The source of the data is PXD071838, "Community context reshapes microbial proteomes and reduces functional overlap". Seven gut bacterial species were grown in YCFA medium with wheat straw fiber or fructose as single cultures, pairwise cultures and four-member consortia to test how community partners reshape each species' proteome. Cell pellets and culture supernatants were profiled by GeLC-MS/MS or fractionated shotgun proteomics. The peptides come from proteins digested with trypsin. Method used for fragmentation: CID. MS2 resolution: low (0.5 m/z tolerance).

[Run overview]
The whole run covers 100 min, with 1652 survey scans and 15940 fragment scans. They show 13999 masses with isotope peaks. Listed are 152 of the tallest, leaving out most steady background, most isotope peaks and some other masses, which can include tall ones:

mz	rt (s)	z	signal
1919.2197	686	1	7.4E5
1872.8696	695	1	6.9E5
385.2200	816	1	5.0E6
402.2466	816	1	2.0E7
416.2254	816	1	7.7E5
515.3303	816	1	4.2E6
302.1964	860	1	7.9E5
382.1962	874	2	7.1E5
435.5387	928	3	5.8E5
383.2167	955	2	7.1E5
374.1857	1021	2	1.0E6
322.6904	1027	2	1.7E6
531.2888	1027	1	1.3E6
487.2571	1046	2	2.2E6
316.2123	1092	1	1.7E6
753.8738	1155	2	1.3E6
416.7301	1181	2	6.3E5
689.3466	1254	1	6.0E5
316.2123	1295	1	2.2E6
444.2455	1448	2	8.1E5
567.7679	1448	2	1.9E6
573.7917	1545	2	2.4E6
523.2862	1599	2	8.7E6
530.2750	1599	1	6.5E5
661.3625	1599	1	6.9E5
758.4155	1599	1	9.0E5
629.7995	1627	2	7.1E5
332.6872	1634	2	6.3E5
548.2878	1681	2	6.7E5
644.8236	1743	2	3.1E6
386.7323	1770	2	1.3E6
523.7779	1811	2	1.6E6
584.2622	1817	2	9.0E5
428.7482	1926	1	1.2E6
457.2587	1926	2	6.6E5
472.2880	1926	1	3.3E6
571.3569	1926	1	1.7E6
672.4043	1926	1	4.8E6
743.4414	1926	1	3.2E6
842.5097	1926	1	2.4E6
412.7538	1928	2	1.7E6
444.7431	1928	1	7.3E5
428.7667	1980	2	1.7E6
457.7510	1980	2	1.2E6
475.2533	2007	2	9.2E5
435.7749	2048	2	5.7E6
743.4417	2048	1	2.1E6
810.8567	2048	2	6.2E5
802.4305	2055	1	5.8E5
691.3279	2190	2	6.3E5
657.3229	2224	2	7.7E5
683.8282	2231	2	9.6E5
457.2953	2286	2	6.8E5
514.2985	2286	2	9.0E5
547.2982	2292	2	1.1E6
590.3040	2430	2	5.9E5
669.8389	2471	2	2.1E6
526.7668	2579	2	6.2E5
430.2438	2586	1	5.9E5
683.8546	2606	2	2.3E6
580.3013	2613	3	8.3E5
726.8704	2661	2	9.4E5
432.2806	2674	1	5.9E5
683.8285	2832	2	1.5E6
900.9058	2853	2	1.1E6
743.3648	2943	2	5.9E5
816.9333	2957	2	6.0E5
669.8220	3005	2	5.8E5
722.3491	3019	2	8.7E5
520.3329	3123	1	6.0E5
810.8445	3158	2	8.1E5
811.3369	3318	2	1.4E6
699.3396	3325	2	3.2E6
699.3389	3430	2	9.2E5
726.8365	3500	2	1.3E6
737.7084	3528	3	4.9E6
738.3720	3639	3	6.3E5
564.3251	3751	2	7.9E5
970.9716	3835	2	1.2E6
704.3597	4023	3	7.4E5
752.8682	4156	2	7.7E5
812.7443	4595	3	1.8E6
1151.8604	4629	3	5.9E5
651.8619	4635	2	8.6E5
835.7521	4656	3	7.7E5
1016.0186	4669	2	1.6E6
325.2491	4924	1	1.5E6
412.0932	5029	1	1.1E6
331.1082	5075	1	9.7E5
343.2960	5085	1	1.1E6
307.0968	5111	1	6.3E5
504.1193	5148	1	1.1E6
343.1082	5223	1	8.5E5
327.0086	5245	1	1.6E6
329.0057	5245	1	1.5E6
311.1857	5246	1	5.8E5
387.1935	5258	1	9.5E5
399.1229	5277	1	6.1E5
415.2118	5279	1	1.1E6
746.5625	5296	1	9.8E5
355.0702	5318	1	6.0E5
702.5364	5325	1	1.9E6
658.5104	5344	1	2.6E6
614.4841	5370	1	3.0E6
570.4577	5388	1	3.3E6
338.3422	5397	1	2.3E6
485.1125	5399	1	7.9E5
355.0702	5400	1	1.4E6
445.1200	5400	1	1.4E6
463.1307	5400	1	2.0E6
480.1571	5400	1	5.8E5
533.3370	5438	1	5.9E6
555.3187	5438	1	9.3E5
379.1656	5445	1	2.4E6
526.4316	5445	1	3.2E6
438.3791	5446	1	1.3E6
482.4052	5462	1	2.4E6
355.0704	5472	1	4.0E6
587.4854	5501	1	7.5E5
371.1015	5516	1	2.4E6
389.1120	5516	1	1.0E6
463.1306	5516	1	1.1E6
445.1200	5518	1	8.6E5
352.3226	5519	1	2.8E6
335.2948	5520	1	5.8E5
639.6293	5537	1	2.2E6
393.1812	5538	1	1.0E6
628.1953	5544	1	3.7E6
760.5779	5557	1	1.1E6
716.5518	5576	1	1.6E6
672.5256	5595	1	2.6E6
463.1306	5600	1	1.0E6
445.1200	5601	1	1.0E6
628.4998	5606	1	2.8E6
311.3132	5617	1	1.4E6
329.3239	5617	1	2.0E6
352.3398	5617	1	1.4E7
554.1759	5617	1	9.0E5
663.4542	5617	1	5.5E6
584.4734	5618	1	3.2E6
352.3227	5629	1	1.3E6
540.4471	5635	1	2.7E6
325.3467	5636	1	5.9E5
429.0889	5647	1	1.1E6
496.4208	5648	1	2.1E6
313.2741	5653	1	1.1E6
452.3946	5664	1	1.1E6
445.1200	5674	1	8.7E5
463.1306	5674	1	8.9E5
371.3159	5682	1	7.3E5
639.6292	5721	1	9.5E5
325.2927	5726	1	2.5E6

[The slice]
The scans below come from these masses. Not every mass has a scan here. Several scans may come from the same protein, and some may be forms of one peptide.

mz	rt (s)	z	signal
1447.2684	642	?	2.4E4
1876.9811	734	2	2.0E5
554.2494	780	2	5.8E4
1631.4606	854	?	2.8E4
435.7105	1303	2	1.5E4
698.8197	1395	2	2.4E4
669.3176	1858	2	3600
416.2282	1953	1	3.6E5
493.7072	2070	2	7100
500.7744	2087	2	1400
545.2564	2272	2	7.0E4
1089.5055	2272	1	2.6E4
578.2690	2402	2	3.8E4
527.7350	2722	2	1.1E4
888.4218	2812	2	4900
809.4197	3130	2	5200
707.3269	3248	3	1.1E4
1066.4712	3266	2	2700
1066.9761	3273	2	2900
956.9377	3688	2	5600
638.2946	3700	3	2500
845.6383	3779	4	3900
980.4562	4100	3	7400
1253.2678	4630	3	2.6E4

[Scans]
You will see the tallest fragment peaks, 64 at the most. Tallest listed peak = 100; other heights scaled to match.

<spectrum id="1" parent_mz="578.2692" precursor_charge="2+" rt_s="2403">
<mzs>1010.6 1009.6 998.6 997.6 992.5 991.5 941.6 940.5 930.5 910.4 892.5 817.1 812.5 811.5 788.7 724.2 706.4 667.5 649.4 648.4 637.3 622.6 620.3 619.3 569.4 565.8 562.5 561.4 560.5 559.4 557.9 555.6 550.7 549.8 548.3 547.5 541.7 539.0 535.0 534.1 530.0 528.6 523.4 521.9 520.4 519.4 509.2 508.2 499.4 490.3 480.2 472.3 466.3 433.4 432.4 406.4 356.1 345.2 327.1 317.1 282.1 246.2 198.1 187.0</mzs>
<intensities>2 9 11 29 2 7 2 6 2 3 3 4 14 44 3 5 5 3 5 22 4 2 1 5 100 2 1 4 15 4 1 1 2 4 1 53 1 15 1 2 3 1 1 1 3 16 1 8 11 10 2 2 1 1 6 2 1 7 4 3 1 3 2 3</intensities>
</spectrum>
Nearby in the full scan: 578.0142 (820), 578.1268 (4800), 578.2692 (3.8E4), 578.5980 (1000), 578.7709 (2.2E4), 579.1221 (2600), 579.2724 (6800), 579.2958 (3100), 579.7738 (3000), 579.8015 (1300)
Call: GTGEYESWVK
Est. probability: 99%
Close rivals: none close
Protein: Oligopeptide transport system substrate-binding protein (SAMN02745229_00303, A0A1M5QH46, Butyrivibrio fibrisolvens)
Annotated peaks:
246.2	y2+
317.1	a4+
327.1	b4-H2O+
345.2	b4+
406.4	y6++
432.4	y3+
433.4	y3+ 13C
490.3	b5-H2O+ or y8-H2O++
499.4	y8++
508.2	b5+
509.2	b5+ 13C
519.4	y4+
520.4	y4+ 13C
549.8	y9++
569.4	parent-H2O++
619.3	b6-H2O+
620.3	b6-H2O+ 13C
637.3	b6+
648.4	y5+
649.4	y5+ 13C
706.4	b7-H2O+
724.2	b7+
811.5	y6+
812.5	y6+ 13C
892.5	b8-H2O+
910.4	b8+
940.5	y7+
941.6	y7+ 13C
991.5	b9-H2O+
997.6	y8+
998.6	y8+ 13C
1009.6	b9+
1010.6	b9+ 13C

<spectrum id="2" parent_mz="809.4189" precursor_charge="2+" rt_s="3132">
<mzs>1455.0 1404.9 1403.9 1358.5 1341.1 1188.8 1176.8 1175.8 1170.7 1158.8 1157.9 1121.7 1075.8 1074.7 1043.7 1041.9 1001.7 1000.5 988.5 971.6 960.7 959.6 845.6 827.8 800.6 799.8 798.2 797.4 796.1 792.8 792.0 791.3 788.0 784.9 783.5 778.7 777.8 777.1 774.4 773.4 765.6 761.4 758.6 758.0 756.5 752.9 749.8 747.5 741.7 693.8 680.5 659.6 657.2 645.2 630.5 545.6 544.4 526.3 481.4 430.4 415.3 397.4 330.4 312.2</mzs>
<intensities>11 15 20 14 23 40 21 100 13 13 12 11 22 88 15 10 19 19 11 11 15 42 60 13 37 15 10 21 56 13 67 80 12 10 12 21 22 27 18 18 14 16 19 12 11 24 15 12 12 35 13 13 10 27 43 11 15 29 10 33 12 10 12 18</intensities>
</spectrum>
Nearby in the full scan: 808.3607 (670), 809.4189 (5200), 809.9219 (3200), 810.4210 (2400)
Call: LTDLTDNSQAEGILK
Est. probability: 99%
Close rivals: none close
Protein: Flagellar hook protein FlgE (SAMN02745229_01713, A0A1M5YU85, Butyrivibrio fibrisolvens)
Annotated peaks:
312.2	b3-H2O+
330.4	b3+
430.4	y4+
544.4	b5+
630.5	y6+
645.2	y12++
659.6	b6+
756.5	b7-NH3+
758.6	y7+
773.4	b7+
800.6	parent-H2O++
845.6	y8+
959.6	y9+
960.7	y9+ 13C
971.6	b9-NH3+
988.5	b9+
1074.7	y10+
1075.8	y10+ 13C
1170.7	b11-H2O+
1175.8	y11+
1176.8	y11+ 13C
1188.8	b11+
1403.9	y13+
1404.9	y13+ 13C
1455.0	b14-NH3+

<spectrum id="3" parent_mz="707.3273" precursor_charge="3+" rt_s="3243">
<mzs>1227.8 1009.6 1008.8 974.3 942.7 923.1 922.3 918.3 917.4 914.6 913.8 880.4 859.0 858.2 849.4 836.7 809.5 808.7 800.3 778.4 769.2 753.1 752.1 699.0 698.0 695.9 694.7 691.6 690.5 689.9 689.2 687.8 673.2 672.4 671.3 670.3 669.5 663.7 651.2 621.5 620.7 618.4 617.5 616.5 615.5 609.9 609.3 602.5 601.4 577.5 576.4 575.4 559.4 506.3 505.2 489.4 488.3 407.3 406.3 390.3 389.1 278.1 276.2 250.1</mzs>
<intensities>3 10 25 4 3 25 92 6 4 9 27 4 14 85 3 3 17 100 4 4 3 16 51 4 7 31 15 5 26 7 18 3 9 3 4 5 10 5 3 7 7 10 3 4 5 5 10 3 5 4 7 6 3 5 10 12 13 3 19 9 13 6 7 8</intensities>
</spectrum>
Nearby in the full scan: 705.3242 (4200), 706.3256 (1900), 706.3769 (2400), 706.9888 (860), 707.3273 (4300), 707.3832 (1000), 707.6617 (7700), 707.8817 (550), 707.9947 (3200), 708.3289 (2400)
Call: NYQVLDFSDGEVHQPDTR
Est. probability: 99%
Close rivals: none close
Protein: Uncharacterized protein (SAMN02745229_03847, A0A1M6F459, Butyrivibrio fibrisolvens)
Annotated peaks:
250.1	a2+
276.2	y2+
278.1	b2+
389.1	b3-NH3+
406.3	b3+
407.3	b3+ 13C
488.3	y4+
505.2	b4+
506.3	b4+ 13C
601.4	b5-NH3+
618.4	b5+
620.7	y11++
669.5	y17+++
694.7	y12++
752.1	y13++
808.7	y14++
858.2	y15++
880.4	b7+
922.3	y16++

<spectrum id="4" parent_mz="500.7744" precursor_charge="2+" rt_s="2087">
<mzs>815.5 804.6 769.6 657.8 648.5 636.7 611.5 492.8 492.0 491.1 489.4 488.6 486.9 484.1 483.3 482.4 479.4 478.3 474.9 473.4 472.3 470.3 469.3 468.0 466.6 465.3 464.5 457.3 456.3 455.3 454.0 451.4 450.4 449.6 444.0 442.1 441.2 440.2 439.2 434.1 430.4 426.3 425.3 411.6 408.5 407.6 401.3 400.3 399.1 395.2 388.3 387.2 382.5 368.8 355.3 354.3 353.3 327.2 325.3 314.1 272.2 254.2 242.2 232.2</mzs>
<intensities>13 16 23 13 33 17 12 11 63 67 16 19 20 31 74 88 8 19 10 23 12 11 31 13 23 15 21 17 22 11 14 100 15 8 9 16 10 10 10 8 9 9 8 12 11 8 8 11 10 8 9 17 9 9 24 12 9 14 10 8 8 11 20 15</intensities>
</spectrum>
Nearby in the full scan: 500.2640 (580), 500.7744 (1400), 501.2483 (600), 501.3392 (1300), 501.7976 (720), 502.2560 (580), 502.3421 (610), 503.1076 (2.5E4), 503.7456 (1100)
Call: VPGVTLSDGR
Est. probability: 98%
Close rivals: none close
Protein: Swt1-like HEPN domain-containing protein (SAMN02745229_01207, A0A1M5WZS4, Butyrivibrio fibrisolvens)
Annotated peaks:
232.2	y2+
254.2	b3+
353.3	b4+
434.1	y4+
451.4	y9++
648.5	y6+
769.6	b8+
804.6	y8+

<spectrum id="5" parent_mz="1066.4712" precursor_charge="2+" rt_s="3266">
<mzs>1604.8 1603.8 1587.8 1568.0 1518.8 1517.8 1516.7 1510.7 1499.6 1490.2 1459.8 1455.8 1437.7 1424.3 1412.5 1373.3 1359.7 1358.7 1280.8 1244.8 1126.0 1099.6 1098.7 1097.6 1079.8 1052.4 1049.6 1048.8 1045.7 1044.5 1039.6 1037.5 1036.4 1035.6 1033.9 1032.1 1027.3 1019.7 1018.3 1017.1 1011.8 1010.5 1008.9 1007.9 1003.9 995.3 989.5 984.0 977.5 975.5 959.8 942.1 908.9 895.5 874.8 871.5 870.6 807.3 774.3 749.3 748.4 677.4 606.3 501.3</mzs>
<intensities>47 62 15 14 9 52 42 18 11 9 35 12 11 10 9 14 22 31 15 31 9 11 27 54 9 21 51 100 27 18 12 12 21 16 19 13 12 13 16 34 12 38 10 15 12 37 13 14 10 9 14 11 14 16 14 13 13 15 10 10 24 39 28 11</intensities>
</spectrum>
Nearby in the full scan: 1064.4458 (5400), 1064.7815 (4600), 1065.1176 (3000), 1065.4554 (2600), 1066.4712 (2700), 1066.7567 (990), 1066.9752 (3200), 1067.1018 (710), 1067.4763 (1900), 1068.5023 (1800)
Call: VNTDVSGTNFSDFAASEDGAK
Est. probability: 99%
Close rivals: none close
Protein: Flagellar hook protein FlgE (SAMN02745229_01713, A0A1M5YU85, Butyrivibrio fibrisolvens)
Annotated peaks:
606.3	y6+
677.4	y7+
748.4	y8+
749.3	y8+ 13C
774.3	b8+
870.6	b9-H2O+
895.5	y9+
1010.5	y10+
1017.1	y20++
1035.6	b10+
1097.6	y11+
1098.7	y11+ 13C
1244.8	y12+
1358.7	y13+
1359.7	y13+ 13C
1437.7	b14-H2O+
1455.8	b14+
1459.8	y14+
1516.7	y15+
1603.8	y16+
1604.8	y16+ 13C

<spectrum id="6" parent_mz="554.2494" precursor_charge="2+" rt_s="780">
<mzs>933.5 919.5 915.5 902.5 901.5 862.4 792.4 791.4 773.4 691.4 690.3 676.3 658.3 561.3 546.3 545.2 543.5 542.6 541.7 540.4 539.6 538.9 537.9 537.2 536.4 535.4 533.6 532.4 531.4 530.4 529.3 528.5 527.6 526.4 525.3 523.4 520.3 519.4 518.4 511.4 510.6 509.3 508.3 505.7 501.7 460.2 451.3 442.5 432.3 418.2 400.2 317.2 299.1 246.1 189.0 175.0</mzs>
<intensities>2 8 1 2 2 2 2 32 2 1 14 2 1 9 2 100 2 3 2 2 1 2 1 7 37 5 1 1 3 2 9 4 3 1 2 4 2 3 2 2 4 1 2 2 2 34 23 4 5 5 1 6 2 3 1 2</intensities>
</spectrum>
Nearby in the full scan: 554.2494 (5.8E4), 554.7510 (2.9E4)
Call: STQTEEDAAR
Est. probability: 99%
Close rivals: none close
Protein: Oligopeptide transport system substrate-binding protein (SAMN02745229_00303, A0A1M5QH46, Butyrivibrio fibrisolvens)
Annotated peaks:
246.1	y2+
299.1	b3-H2O+
418.2	b4+
432.3	y4+
451.3	y8-H2O++
460.2	y8++
529.3	b5-H2O+
530.4	b5-H2O+ 13C
545.2	parent-H2O++
561.3	y5+
676.3	b6+
690.3	y6+
691.4	y6+ 13C
791.4	y7+
792.4	y7+ 13C
862.4	b8+
919.5	y8+

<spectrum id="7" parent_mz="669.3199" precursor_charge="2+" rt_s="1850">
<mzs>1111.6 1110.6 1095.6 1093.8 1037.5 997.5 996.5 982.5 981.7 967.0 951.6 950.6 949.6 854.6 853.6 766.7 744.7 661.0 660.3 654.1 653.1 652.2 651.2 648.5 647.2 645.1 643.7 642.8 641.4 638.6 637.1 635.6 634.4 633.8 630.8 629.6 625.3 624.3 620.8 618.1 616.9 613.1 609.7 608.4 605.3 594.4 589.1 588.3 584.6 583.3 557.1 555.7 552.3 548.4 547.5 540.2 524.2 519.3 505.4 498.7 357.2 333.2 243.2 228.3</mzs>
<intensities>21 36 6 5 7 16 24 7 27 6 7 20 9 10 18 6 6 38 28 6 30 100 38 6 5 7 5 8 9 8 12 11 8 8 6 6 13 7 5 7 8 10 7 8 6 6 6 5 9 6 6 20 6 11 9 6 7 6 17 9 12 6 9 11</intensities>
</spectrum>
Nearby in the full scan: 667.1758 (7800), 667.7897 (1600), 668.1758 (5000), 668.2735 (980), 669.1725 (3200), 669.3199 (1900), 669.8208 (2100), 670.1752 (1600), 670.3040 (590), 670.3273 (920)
Call: NLEQSNFTAGEK
Est. probability: 99%
Close rivals: none close
Protein: Swt1-like HEPN domain-containing protein (SAMN02745229_01207, A0A1M5WZS4, Butyrivibrio fibrisolvens)
Annotated peaks:
228.3	b2+
333.2	y3+
357.2	b3+
505.4	y5+
634.4	y6-H2O+
652.2	y6+
653.1	y6+ 13C
660.3	parent-H2O++
766.7	y7+
853.6	y8+
854.6	y8+ 13C
981.7	y9+
982.5	y9+ 13C
1110.6	y10+
1111.6	y10+ 13C

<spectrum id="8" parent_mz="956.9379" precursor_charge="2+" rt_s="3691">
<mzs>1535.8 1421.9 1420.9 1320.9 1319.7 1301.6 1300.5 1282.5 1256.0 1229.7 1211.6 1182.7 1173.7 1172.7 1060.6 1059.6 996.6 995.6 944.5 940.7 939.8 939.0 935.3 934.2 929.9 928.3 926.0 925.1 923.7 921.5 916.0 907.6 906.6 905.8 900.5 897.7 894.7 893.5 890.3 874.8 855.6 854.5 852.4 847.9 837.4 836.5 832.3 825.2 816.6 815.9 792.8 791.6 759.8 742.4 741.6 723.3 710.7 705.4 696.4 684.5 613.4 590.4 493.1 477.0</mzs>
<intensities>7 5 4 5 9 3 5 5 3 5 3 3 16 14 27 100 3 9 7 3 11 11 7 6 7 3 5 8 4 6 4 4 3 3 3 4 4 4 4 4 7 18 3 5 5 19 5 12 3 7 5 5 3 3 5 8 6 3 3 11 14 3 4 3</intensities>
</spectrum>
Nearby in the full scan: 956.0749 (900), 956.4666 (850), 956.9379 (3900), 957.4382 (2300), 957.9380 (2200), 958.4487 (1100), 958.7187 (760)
Call: TYLDTM(+15.99)LPDYAGYM(+15.99)VK
Est. probability: 99%
Close rivals: none close
Protein: Oligopeptide transport system substrate-binding protein (SAMN02745229_00303, A0A1M5QH46, Butyrivibrio fibrisolvens)
Annotated peaks:
613.4	y5+
684.5	y6+
723.3	b6-H2O+
825.2	y14++
836.5	b7-H2O+
837.4	b7-H2O+ 13C
854.5	b7+
855.6	b7+ 13C
944.5	y8-H2O+
1059.6	y9+
1060.6	y9+ 13C
1172.7	y10+
1211.6	b10-H2O+
1229.7	b10+
1319.7	y11+
1320.9	y11+ 13C
1420.9	y12+
1535.8	y13+

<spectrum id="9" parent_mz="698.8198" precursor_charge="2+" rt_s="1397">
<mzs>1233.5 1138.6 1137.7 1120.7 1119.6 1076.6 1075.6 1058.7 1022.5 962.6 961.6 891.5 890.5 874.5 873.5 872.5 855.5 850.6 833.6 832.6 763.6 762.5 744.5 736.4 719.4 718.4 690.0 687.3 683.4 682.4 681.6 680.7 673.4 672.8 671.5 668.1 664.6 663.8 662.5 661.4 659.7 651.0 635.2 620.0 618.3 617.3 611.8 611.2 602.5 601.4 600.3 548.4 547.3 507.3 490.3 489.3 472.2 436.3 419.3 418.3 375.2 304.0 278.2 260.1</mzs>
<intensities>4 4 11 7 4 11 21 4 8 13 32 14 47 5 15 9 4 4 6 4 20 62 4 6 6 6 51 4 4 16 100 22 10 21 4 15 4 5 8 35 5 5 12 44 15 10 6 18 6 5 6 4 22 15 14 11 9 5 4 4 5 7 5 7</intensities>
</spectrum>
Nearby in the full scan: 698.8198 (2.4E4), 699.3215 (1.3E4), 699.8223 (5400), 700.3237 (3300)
Call: GTYNAQTNGDDLK
Est. probability: 99%
Close rivals: none close
Protein: Oligopeptide transport system substrate-binding protein (SAMN02745229_00303, A0A1M5QH46, Butyrivibrio fibrisolvens)
Annotated peaks:
375.2	y3+
418.3	b4-H2O+
436.3	b4+
489.3	b5-H2O+
490.3	b5-NH3+ or y4+
507.3	b5+
547.3	y5+
548.4	y5+ 13C
617.3	b6-H2O+
618.3	b6-NH3+
620.0	y11++
661.4	y6+
662.5	y6+ 13C
690.0	parent-H2O++
718.4	b7-H2O+
736.4	b7+
744.5	y7-H2O+
762.5	y7+
763.6	y7+ 13C
832.6	b8-H2O+
833.6	b8-NH3+
850.6	b8+
872.5	y8-H2O+
873.5	y8-NH3+
874.5	y8-NH3+ 13C
890.5	y8+
891.5	y8+ 13C
961.6	y9+
962.6	y9+ 13C
1022.5	b10+
1075.6	y10+
1076.6	y10+ 13C
1119.6	b11-H2O+
1137.7	b11+
1138.6	b11+ 13C
1233.5	b12-NH3+

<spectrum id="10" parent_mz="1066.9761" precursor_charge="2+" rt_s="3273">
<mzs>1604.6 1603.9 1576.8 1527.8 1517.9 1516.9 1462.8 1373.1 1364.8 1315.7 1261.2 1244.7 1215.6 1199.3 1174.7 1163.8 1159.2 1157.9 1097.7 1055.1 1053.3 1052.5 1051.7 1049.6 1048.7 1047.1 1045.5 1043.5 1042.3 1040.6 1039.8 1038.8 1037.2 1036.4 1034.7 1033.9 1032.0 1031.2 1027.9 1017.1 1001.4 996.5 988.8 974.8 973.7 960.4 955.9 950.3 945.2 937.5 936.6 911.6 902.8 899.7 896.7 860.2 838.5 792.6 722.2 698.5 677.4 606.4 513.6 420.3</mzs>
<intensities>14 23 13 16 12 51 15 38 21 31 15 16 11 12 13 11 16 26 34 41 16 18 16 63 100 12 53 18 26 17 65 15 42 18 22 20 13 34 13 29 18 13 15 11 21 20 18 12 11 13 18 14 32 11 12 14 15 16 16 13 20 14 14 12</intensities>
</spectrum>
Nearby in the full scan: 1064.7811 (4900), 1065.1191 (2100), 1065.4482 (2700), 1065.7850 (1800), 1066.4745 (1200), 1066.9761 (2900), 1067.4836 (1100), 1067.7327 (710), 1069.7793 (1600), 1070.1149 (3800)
Call: VNTDVSGTNFSDFAASEDGAK isolated at M+1
Est. probability: 50%
Close rivals: VNTDVSGTN(+0.98)FSDFAASEDGAK (prob. 10%); another sequence or form (prob. 40%)
Deamidation and a 13C precursor both add about 1 Da.
Protein: Flagellar hook protein FlgE (SAMN02745229_01713, A0A1M5YU85, Butyrivibrio fibrisolvens), if the peptide is right
Annotated peaks under the best match:
606.4	y6+
677.4	y7+
960.4	y19++
1017.1	y20++
1097.7	y11+
1244.7	y12+
1516.9	y15+
1517.9	y15+ 13C
1603.9	y16+

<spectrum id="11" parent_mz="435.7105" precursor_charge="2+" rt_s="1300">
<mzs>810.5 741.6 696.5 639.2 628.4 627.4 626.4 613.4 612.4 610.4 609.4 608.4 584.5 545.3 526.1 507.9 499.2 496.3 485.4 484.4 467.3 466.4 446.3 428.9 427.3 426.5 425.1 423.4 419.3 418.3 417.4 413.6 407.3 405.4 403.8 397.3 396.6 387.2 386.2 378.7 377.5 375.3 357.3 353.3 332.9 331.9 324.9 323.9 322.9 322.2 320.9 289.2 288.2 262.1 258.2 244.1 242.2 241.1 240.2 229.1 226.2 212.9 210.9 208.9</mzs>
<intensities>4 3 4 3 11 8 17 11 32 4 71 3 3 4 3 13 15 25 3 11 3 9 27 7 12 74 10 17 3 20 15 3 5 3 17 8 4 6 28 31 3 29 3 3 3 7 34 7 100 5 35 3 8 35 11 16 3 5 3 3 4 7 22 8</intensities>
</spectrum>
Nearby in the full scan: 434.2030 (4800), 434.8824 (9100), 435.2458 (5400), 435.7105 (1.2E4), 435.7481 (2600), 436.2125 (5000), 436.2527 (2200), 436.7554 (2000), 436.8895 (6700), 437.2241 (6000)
Call: GGM(+15.99)YAISR
Est. probability: 99%
Close rivals: none close
Protein: Oligopeptide transport system substrate-binding protein (SAMN02745229_00303, A0A1M5QH46, Butyrivibrio fibrisolvens)
Annotated peaks:
244.1	b3-H2O+
262.1	b3+ or y2+
357.3	y3-H2O+
375.3	y3+
378.7	y6++
425.1	b4+
426.5	parent-H2O++
446.3	y4+
496.3	b5+
609.4	y5+
610.4	y5+ 13C
696.5	b7+

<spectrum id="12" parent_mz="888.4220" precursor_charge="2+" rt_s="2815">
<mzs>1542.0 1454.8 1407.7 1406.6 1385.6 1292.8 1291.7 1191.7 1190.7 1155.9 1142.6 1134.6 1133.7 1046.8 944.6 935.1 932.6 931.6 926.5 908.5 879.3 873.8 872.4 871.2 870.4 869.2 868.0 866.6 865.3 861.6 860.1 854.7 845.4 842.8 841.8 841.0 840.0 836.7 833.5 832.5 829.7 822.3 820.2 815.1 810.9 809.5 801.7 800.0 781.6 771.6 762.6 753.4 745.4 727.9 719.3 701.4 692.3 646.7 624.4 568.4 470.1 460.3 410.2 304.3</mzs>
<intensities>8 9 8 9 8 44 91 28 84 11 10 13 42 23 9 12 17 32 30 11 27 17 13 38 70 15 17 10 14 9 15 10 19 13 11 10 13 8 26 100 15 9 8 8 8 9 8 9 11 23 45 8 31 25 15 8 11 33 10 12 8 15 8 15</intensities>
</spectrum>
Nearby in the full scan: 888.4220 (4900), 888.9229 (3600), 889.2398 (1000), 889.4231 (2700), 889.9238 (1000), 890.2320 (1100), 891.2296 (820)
Call: YASYTGSDVSEENLIK
Est. probability: 99%
Close rivals: none close
Protein: Enterochelin esterase (SAMN02745229_01919, A0A1M5Z2G1, Butyrivibrio fibrisolvens)
Annotated peaks:
304.3	b3-H2O+
568.4	b5-H2O+
646.7	y12++
727.9	y13++
745.4	y6+
762.6	y14-H2O++
771.6	y14++
832.5	y7+
833.5	y7+ 13C
845.4	b8+
879.3	parent-H2O++
926.5	b9-H2O+
931.6	y8+
932.6	y8+ 13C
944.6	b9+
1133.7	y10+
1134.6	y10+ 13C
1142.6	b11-H2O+
1190.7	y11+
1191.7	y11+ 13C
1291.7	y12+
1292.8	y12+ 13C
1385.6	b13-H2O+
1454.8	y13+

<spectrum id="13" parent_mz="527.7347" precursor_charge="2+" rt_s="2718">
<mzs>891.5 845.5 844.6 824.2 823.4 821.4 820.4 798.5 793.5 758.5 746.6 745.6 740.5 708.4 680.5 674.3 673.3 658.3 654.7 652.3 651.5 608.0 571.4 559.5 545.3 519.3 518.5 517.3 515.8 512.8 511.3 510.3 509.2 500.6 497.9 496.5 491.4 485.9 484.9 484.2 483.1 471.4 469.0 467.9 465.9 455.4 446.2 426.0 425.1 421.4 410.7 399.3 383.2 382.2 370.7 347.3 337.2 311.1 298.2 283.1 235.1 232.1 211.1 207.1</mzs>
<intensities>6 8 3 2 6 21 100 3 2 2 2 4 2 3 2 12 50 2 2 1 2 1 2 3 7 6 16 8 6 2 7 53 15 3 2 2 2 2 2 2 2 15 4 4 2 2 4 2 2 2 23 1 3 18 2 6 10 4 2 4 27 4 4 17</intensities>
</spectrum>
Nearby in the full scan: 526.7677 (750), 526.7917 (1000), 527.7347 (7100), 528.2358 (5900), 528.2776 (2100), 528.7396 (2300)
Call: YAFYYDGR
Est. probability: 99%
Close rivals: none close
Protein: Uncharacterized protein (SAMN02745229_03847, A0A1M6F459, Butyrivibrio fibrisolvens)
Annotated peaks:
207.1	a2+
232.1	y2+
235.1	b2+
337.2	y5++
347.3	y3+
382.2	b3+
383.2	b3+ 13C
410.7	y6++
446.2	y7++
510.3	y4+
511.3	y4+ 13C
517.3	a4+
518.5	parent-H2O++
545.3	b4+
673.3	y5+
674.3	y5+ 13C
708.4	b5+
820.4	y6+
821.4	y6+ 13C
823.4	b6+
824.2	b6+ 13C
891.5	y7+

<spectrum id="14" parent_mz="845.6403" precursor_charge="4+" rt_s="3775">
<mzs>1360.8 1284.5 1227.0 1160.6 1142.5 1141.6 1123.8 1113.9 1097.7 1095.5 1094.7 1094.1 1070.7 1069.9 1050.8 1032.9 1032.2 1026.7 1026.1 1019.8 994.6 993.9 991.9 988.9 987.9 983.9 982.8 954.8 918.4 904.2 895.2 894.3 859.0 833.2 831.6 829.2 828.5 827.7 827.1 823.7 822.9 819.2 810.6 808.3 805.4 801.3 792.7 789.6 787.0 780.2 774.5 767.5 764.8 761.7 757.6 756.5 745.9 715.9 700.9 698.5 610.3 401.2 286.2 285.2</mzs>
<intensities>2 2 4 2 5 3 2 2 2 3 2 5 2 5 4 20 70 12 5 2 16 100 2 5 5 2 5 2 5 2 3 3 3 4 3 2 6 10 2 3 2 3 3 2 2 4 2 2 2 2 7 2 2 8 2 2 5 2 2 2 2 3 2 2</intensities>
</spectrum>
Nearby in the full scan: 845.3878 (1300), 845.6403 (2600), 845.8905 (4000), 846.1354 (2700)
Call: VWDPEANDGLGSSSGFDGWYNKDAAVEHLNK isolated at M+1
Est. probability: 95%
Close rivals: none close
Protein: Oligopeptide transport system substrate-binding protein (SAMN02745229_00303, A0A1M5QH46, Butyrivibrio fibrisolvens)
Annotated peaks:
286.2	b2+
401.2	b3+
822.9	y14++
859.0	b17-H2O++
982.8	y17++
993.9	y28+++
1032.2	y29+++
1097.7	b10+
1141.6	y21++

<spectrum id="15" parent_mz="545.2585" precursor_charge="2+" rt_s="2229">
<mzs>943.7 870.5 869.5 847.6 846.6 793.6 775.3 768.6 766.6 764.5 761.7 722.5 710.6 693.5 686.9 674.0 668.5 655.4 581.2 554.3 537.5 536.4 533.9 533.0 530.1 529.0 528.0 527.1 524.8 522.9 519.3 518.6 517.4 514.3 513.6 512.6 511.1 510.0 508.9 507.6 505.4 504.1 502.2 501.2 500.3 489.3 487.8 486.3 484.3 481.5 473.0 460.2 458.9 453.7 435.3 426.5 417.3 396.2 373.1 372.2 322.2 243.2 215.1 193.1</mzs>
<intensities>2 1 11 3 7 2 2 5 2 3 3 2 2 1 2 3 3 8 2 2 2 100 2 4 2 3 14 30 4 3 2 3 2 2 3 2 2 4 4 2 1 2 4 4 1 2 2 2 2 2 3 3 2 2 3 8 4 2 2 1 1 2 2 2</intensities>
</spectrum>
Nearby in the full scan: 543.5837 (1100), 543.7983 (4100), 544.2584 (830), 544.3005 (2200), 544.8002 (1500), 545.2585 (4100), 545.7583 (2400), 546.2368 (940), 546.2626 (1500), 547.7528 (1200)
Call: GYTLTDEYK
Est. probability: 95%
Close rivals: none close
Protein: Oligopeptide transport system substrate-binding protein (SAMN02745229_00303, A0A1M5QH46, Butyrivibrio fibrisolvens)
Annotated peaks:
193.1	a2+
417.3	b4-H2O+
435.3	b4+
554.3	y4+
655.4	y5+
768.6	y6+
869.5	y7+
870.5	y7+ 13C

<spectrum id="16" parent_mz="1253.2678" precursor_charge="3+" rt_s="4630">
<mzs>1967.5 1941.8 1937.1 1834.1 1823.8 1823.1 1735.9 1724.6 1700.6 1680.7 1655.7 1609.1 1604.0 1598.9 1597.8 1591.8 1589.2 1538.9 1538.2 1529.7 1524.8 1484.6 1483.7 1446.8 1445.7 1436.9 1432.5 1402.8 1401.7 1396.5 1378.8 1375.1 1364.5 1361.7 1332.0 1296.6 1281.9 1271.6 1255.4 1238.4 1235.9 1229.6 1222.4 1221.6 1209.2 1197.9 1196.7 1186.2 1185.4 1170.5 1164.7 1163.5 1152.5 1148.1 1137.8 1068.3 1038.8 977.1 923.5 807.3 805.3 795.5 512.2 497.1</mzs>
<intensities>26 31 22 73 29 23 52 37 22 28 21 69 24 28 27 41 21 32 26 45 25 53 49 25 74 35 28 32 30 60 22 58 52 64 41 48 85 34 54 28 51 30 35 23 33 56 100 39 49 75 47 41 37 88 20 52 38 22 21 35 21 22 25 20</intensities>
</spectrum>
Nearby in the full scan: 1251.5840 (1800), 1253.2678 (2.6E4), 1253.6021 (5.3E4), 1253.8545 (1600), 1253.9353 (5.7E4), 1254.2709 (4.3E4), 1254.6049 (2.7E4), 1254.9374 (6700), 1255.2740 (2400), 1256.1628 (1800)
Call: AVEELAAQGVEVSAENPIQVDYPYFEASEVYANR
Est. probability: 90%
Close rivals: none close
Protein: Oligopeptide transport system substrate-binding protein (SAMN02745229_00303, A0A1M5QH46, Butyrivibrio fibrisolvens)
Annotated peaks:
795.5	b8-NH3+
805.3	y13++
1038.8	y9+
1137.8	y19++
1148.1	b22-H2O++
1185.4	y10+
1196.7	b12+
1197.9	b12+ 13C
1238.4	y21++
1281.9	y22++
1445.7	y12+
1446.8	y12+ 13C
1483.7	b15+
1484.6	b15+ 13C
1597.8	b16+
1598.9	b16+ 13C
1609.1	y29++
1823.1	y15+

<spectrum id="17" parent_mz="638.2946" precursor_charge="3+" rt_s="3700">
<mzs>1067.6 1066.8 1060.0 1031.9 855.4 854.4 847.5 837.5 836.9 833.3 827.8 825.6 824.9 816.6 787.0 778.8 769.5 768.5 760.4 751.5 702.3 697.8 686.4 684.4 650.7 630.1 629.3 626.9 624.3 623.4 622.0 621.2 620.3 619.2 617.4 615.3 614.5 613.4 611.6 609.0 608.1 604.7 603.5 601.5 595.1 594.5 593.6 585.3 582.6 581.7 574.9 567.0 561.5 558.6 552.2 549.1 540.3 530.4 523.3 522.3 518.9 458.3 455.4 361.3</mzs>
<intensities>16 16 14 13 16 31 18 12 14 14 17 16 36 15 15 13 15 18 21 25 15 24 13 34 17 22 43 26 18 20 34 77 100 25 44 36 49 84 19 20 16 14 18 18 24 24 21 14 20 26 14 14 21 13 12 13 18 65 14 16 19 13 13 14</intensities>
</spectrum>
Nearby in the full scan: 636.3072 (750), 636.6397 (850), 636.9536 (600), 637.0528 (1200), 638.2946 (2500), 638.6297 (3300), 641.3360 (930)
Same neutral mass as scan 8, in a different charge state and at about the same time. Recurring here: scan 8's b7+, y5+, y6+ and y14++.
Call: TYLDTM(+15.99)LPDYAGYM(+15.99)VK
Est. probability: 90%
Close rivals: none close
Protein: Oligopeptide transport system substrate-binding protein (SAMN02745229_00303, A0A1M5QH46, Butyrivibrio fibrisolvens)
Annotated peaks:
530.4	y9++
613.4	y5+
684.4	y6+
768.5	y13++
824.9	y14++
847.5	y7+
854.4	b7+
855.4	b7+ 13C

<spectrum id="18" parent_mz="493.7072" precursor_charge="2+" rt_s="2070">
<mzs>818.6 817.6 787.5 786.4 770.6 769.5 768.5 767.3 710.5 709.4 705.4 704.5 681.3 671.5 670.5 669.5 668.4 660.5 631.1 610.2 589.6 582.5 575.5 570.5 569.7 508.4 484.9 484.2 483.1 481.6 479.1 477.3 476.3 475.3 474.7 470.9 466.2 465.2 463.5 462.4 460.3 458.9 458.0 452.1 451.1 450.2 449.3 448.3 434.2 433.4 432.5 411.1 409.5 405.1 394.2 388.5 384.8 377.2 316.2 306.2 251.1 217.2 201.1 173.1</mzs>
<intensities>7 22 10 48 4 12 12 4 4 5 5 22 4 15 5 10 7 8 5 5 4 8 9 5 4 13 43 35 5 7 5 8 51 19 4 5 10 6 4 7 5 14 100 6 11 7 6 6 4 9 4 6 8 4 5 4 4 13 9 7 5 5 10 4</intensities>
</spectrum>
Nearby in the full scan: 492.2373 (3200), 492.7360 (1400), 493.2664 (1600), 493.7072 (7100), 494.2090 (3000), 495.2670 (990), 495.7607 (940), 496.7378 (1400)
Call: AEDYMAMR
Est. probability: 99%
Close rivals: none close
Protein: Oligopeptide transport system substrate-binding protein (SAMN02745229_00303, A0A1M5QH46, Butyrivibrio fibrisolvens)
Annotated peaks:
173.1	a2+
201.1	b2+
306.2	y2+
316.2	b3+
377.2	y3+
479.1	b4+
484.9	parent-H2O++
508.4	y4+
610.2	b5+
671.5	y5+
681.3	b6+
786.4	y6+
787.5	y6+ 13C

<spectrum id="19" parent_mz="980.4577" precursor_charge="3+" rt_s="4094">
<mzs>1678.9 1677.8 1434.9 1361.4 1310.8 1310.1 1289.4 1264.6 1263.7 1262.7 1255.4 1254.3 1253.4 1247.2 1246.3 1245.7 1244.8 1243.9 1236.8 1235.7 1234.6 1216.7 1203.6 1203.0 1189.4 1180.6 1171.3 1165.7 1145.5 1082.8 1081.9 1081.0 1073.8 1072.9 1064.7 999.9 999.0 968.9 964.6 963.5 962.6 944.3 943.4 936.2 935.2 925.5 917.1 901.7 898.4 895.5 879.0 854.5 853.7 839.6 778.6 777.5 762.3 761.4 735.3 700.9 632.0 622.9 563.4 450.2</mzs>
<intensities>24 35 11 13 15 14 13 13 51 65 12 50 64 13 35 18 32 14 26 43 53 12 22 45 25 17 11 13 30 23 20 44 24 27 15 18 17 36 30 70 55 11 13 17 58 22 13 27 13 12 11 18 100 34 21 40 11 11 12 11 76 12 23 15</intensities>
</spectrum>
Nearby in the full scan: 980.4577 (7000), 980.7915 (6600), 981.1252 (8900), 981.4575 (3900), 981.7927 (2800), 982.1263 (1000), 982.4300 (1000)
Call: GYTLTDEYKYPSSGDPTTWDVLSTSR
Est. probability: 99%
Close rivals: none close
Protein: Oligopeptide transport system substrate-binding protein (SAMN02745229_00303, A0A1M5QH46, Butyrivibrio fibrisolvens)
Annotated peaks:
450.2	y4+
563.4	y5+
632.0	y11++
761.4	y14++
777.5	y7+
778.6	y7+ 13C
839.6	b15++
853.7	y16++
879.0	b16-H2O++
935.2	y17++
943.4	b8+
963.5	y8+
964.6	y8+ 13C
999.0	y18++
1064.7	y9+
1165.7	y10+
1189.4	b21++
1203.0	y21++
1234.6	b10+
1235.7	b10+ 13C
1253.4	y22++
1262.7	y11+
1263.7	y11+ 13C
1289.4	b23++
1677.8	b15+
1678.9	b15+ 13C

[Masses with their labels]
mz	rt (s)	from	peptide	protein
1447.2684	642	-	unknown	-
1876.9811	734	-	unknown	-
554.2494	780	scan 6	STQTEEDAAR	Oligopeptide transport system substrate-binding protein (A0A1M5QH46)
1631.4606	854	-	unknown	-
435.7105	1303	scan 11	GGM(+15.99)YAISR	Oligopeptide transport system substrate-binding protein (A0A1M5QH46)
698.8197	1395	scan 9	GTYNAQTNGDDLK	Oligopeptide transport system substrate-binding protein (A0A1M5QH46)
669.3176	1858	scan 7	NLEQSNFTAGEK	Swt1-like HEPN domain-containing protein (A0A1M5WZS4)
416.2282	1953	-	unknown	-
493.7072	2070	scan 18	AEDYMAMR	Oligopeptide transport system substrate-binding protein (A0A1M5QH46)
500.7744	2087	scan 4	VPGVTLSDGR	Swt1-like HEPN domain-containing protein (A0A1M5WZS4)
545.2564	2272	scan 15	GYTLTDEYK	Oligopeptide transport system substrate-binding protein (A0A1M5QH46)
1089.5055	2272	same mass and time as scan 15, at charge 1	GYTLTDEYK	Oligopeptide transport system substrate-binding protein (A0A1M5QH46)
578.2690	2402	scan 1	GTGEYESWVK	Oligopeptide transport system substrate-binding protein (A0A1M5QH46)
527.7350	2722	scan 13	YAFYYDGR	Uncharacterized protein (A0A1M6F459)
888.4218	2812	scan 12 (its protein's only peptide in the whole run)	YASYTGSDVSEENLIK	Enterochelin esterase (A0A1M5Z2G1) (rests on one peptide)
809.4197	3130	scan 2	LTDLTDNSQAEGILK	Flagellar hook protein FlgE (A0A1M5YU85)
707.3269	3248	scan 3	NYQVLDFSDGEVHQPDTR	Uncharacterized protein (A0A1M6F459)
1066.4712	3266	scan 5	VNTDVSGTNFSDFAASEDGAK	Flagellar hook protein FlgE (A0A1M5YU85)
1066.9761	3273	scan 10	VNTDVSGTNFSDFAASEDGAK isolated at M+1 (uncertain)	Flagellar hook protein FlgE (A0A1M5YU85), if the peptide is right
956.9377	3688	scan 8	TYLDTM(+15.99)LPDYAGYM(+15.99)VK	Oligopeptide transport system substrate-binding protein (A0A1M5QH46)
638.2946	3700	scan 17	TYLDTM(+15.99)LPDYAGYM(+15.99)VK	Oligopeptide transport system substrate-binding protein (A0A1M5QH46)
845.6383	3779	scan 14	VWDPEANDGLGSSSGFDGWYNKDAAVEHLNK isolated at M+1	Oligopeptide transport system substrate-binding protein (A0A1M5QH46)
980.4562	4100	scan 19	GYTLTDEYKYPSSGDPTTWDVLSTSR	Oligopeptide transport system substrate-binding protein (A0A1M5QH46)
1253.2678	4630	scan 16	AVEELAAQGVEVSAENPIQVDYPYFEASEVYANR	Oligopeptide transport system substrate-binding protein (A0A1M5QH46)

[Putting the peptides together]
- Scans 1, 6, 8, 9, 11, 14, 15, 16, 17, 18 and 19: 10 peptides of Oligopeptide transport system substrate-binding protein (SAMN02745229_00303, A0A1M5QH46, Butyrivibrio fibrisolvens). These scans cover residues 126-133, 163-170, 178-187, 194-219, 502-511, 532-544, 598-662 and 723-738 of its 743 residues.
- Scans 2 and 5: 2 peptides of Flagellar hook protein FlgE (SAMN02745229_01713, A0A1M5YU85, Butyrivibrio fibrisolvens). These scans cover residues 467-487 and 666-680 of its 1016 residues. Scan 10 may belong here too.
- Scans 3 and 13: 2 peptides of Uncharacterized protein (SAMN02745229_03847, A0A1M6F459, Butyrivibrio fibrisolvens). These scans cover residues 121-146 of its 172 residues.
- Scans 4 and 7: 2 peptides of Swt1-like HEPN domain-containing protein (SAMN02745229_01207, A0A1M5WZS4, Butyrivibrio fibrisolvens). These scans cover residues 174-185 and 288-297 of its 703 residues.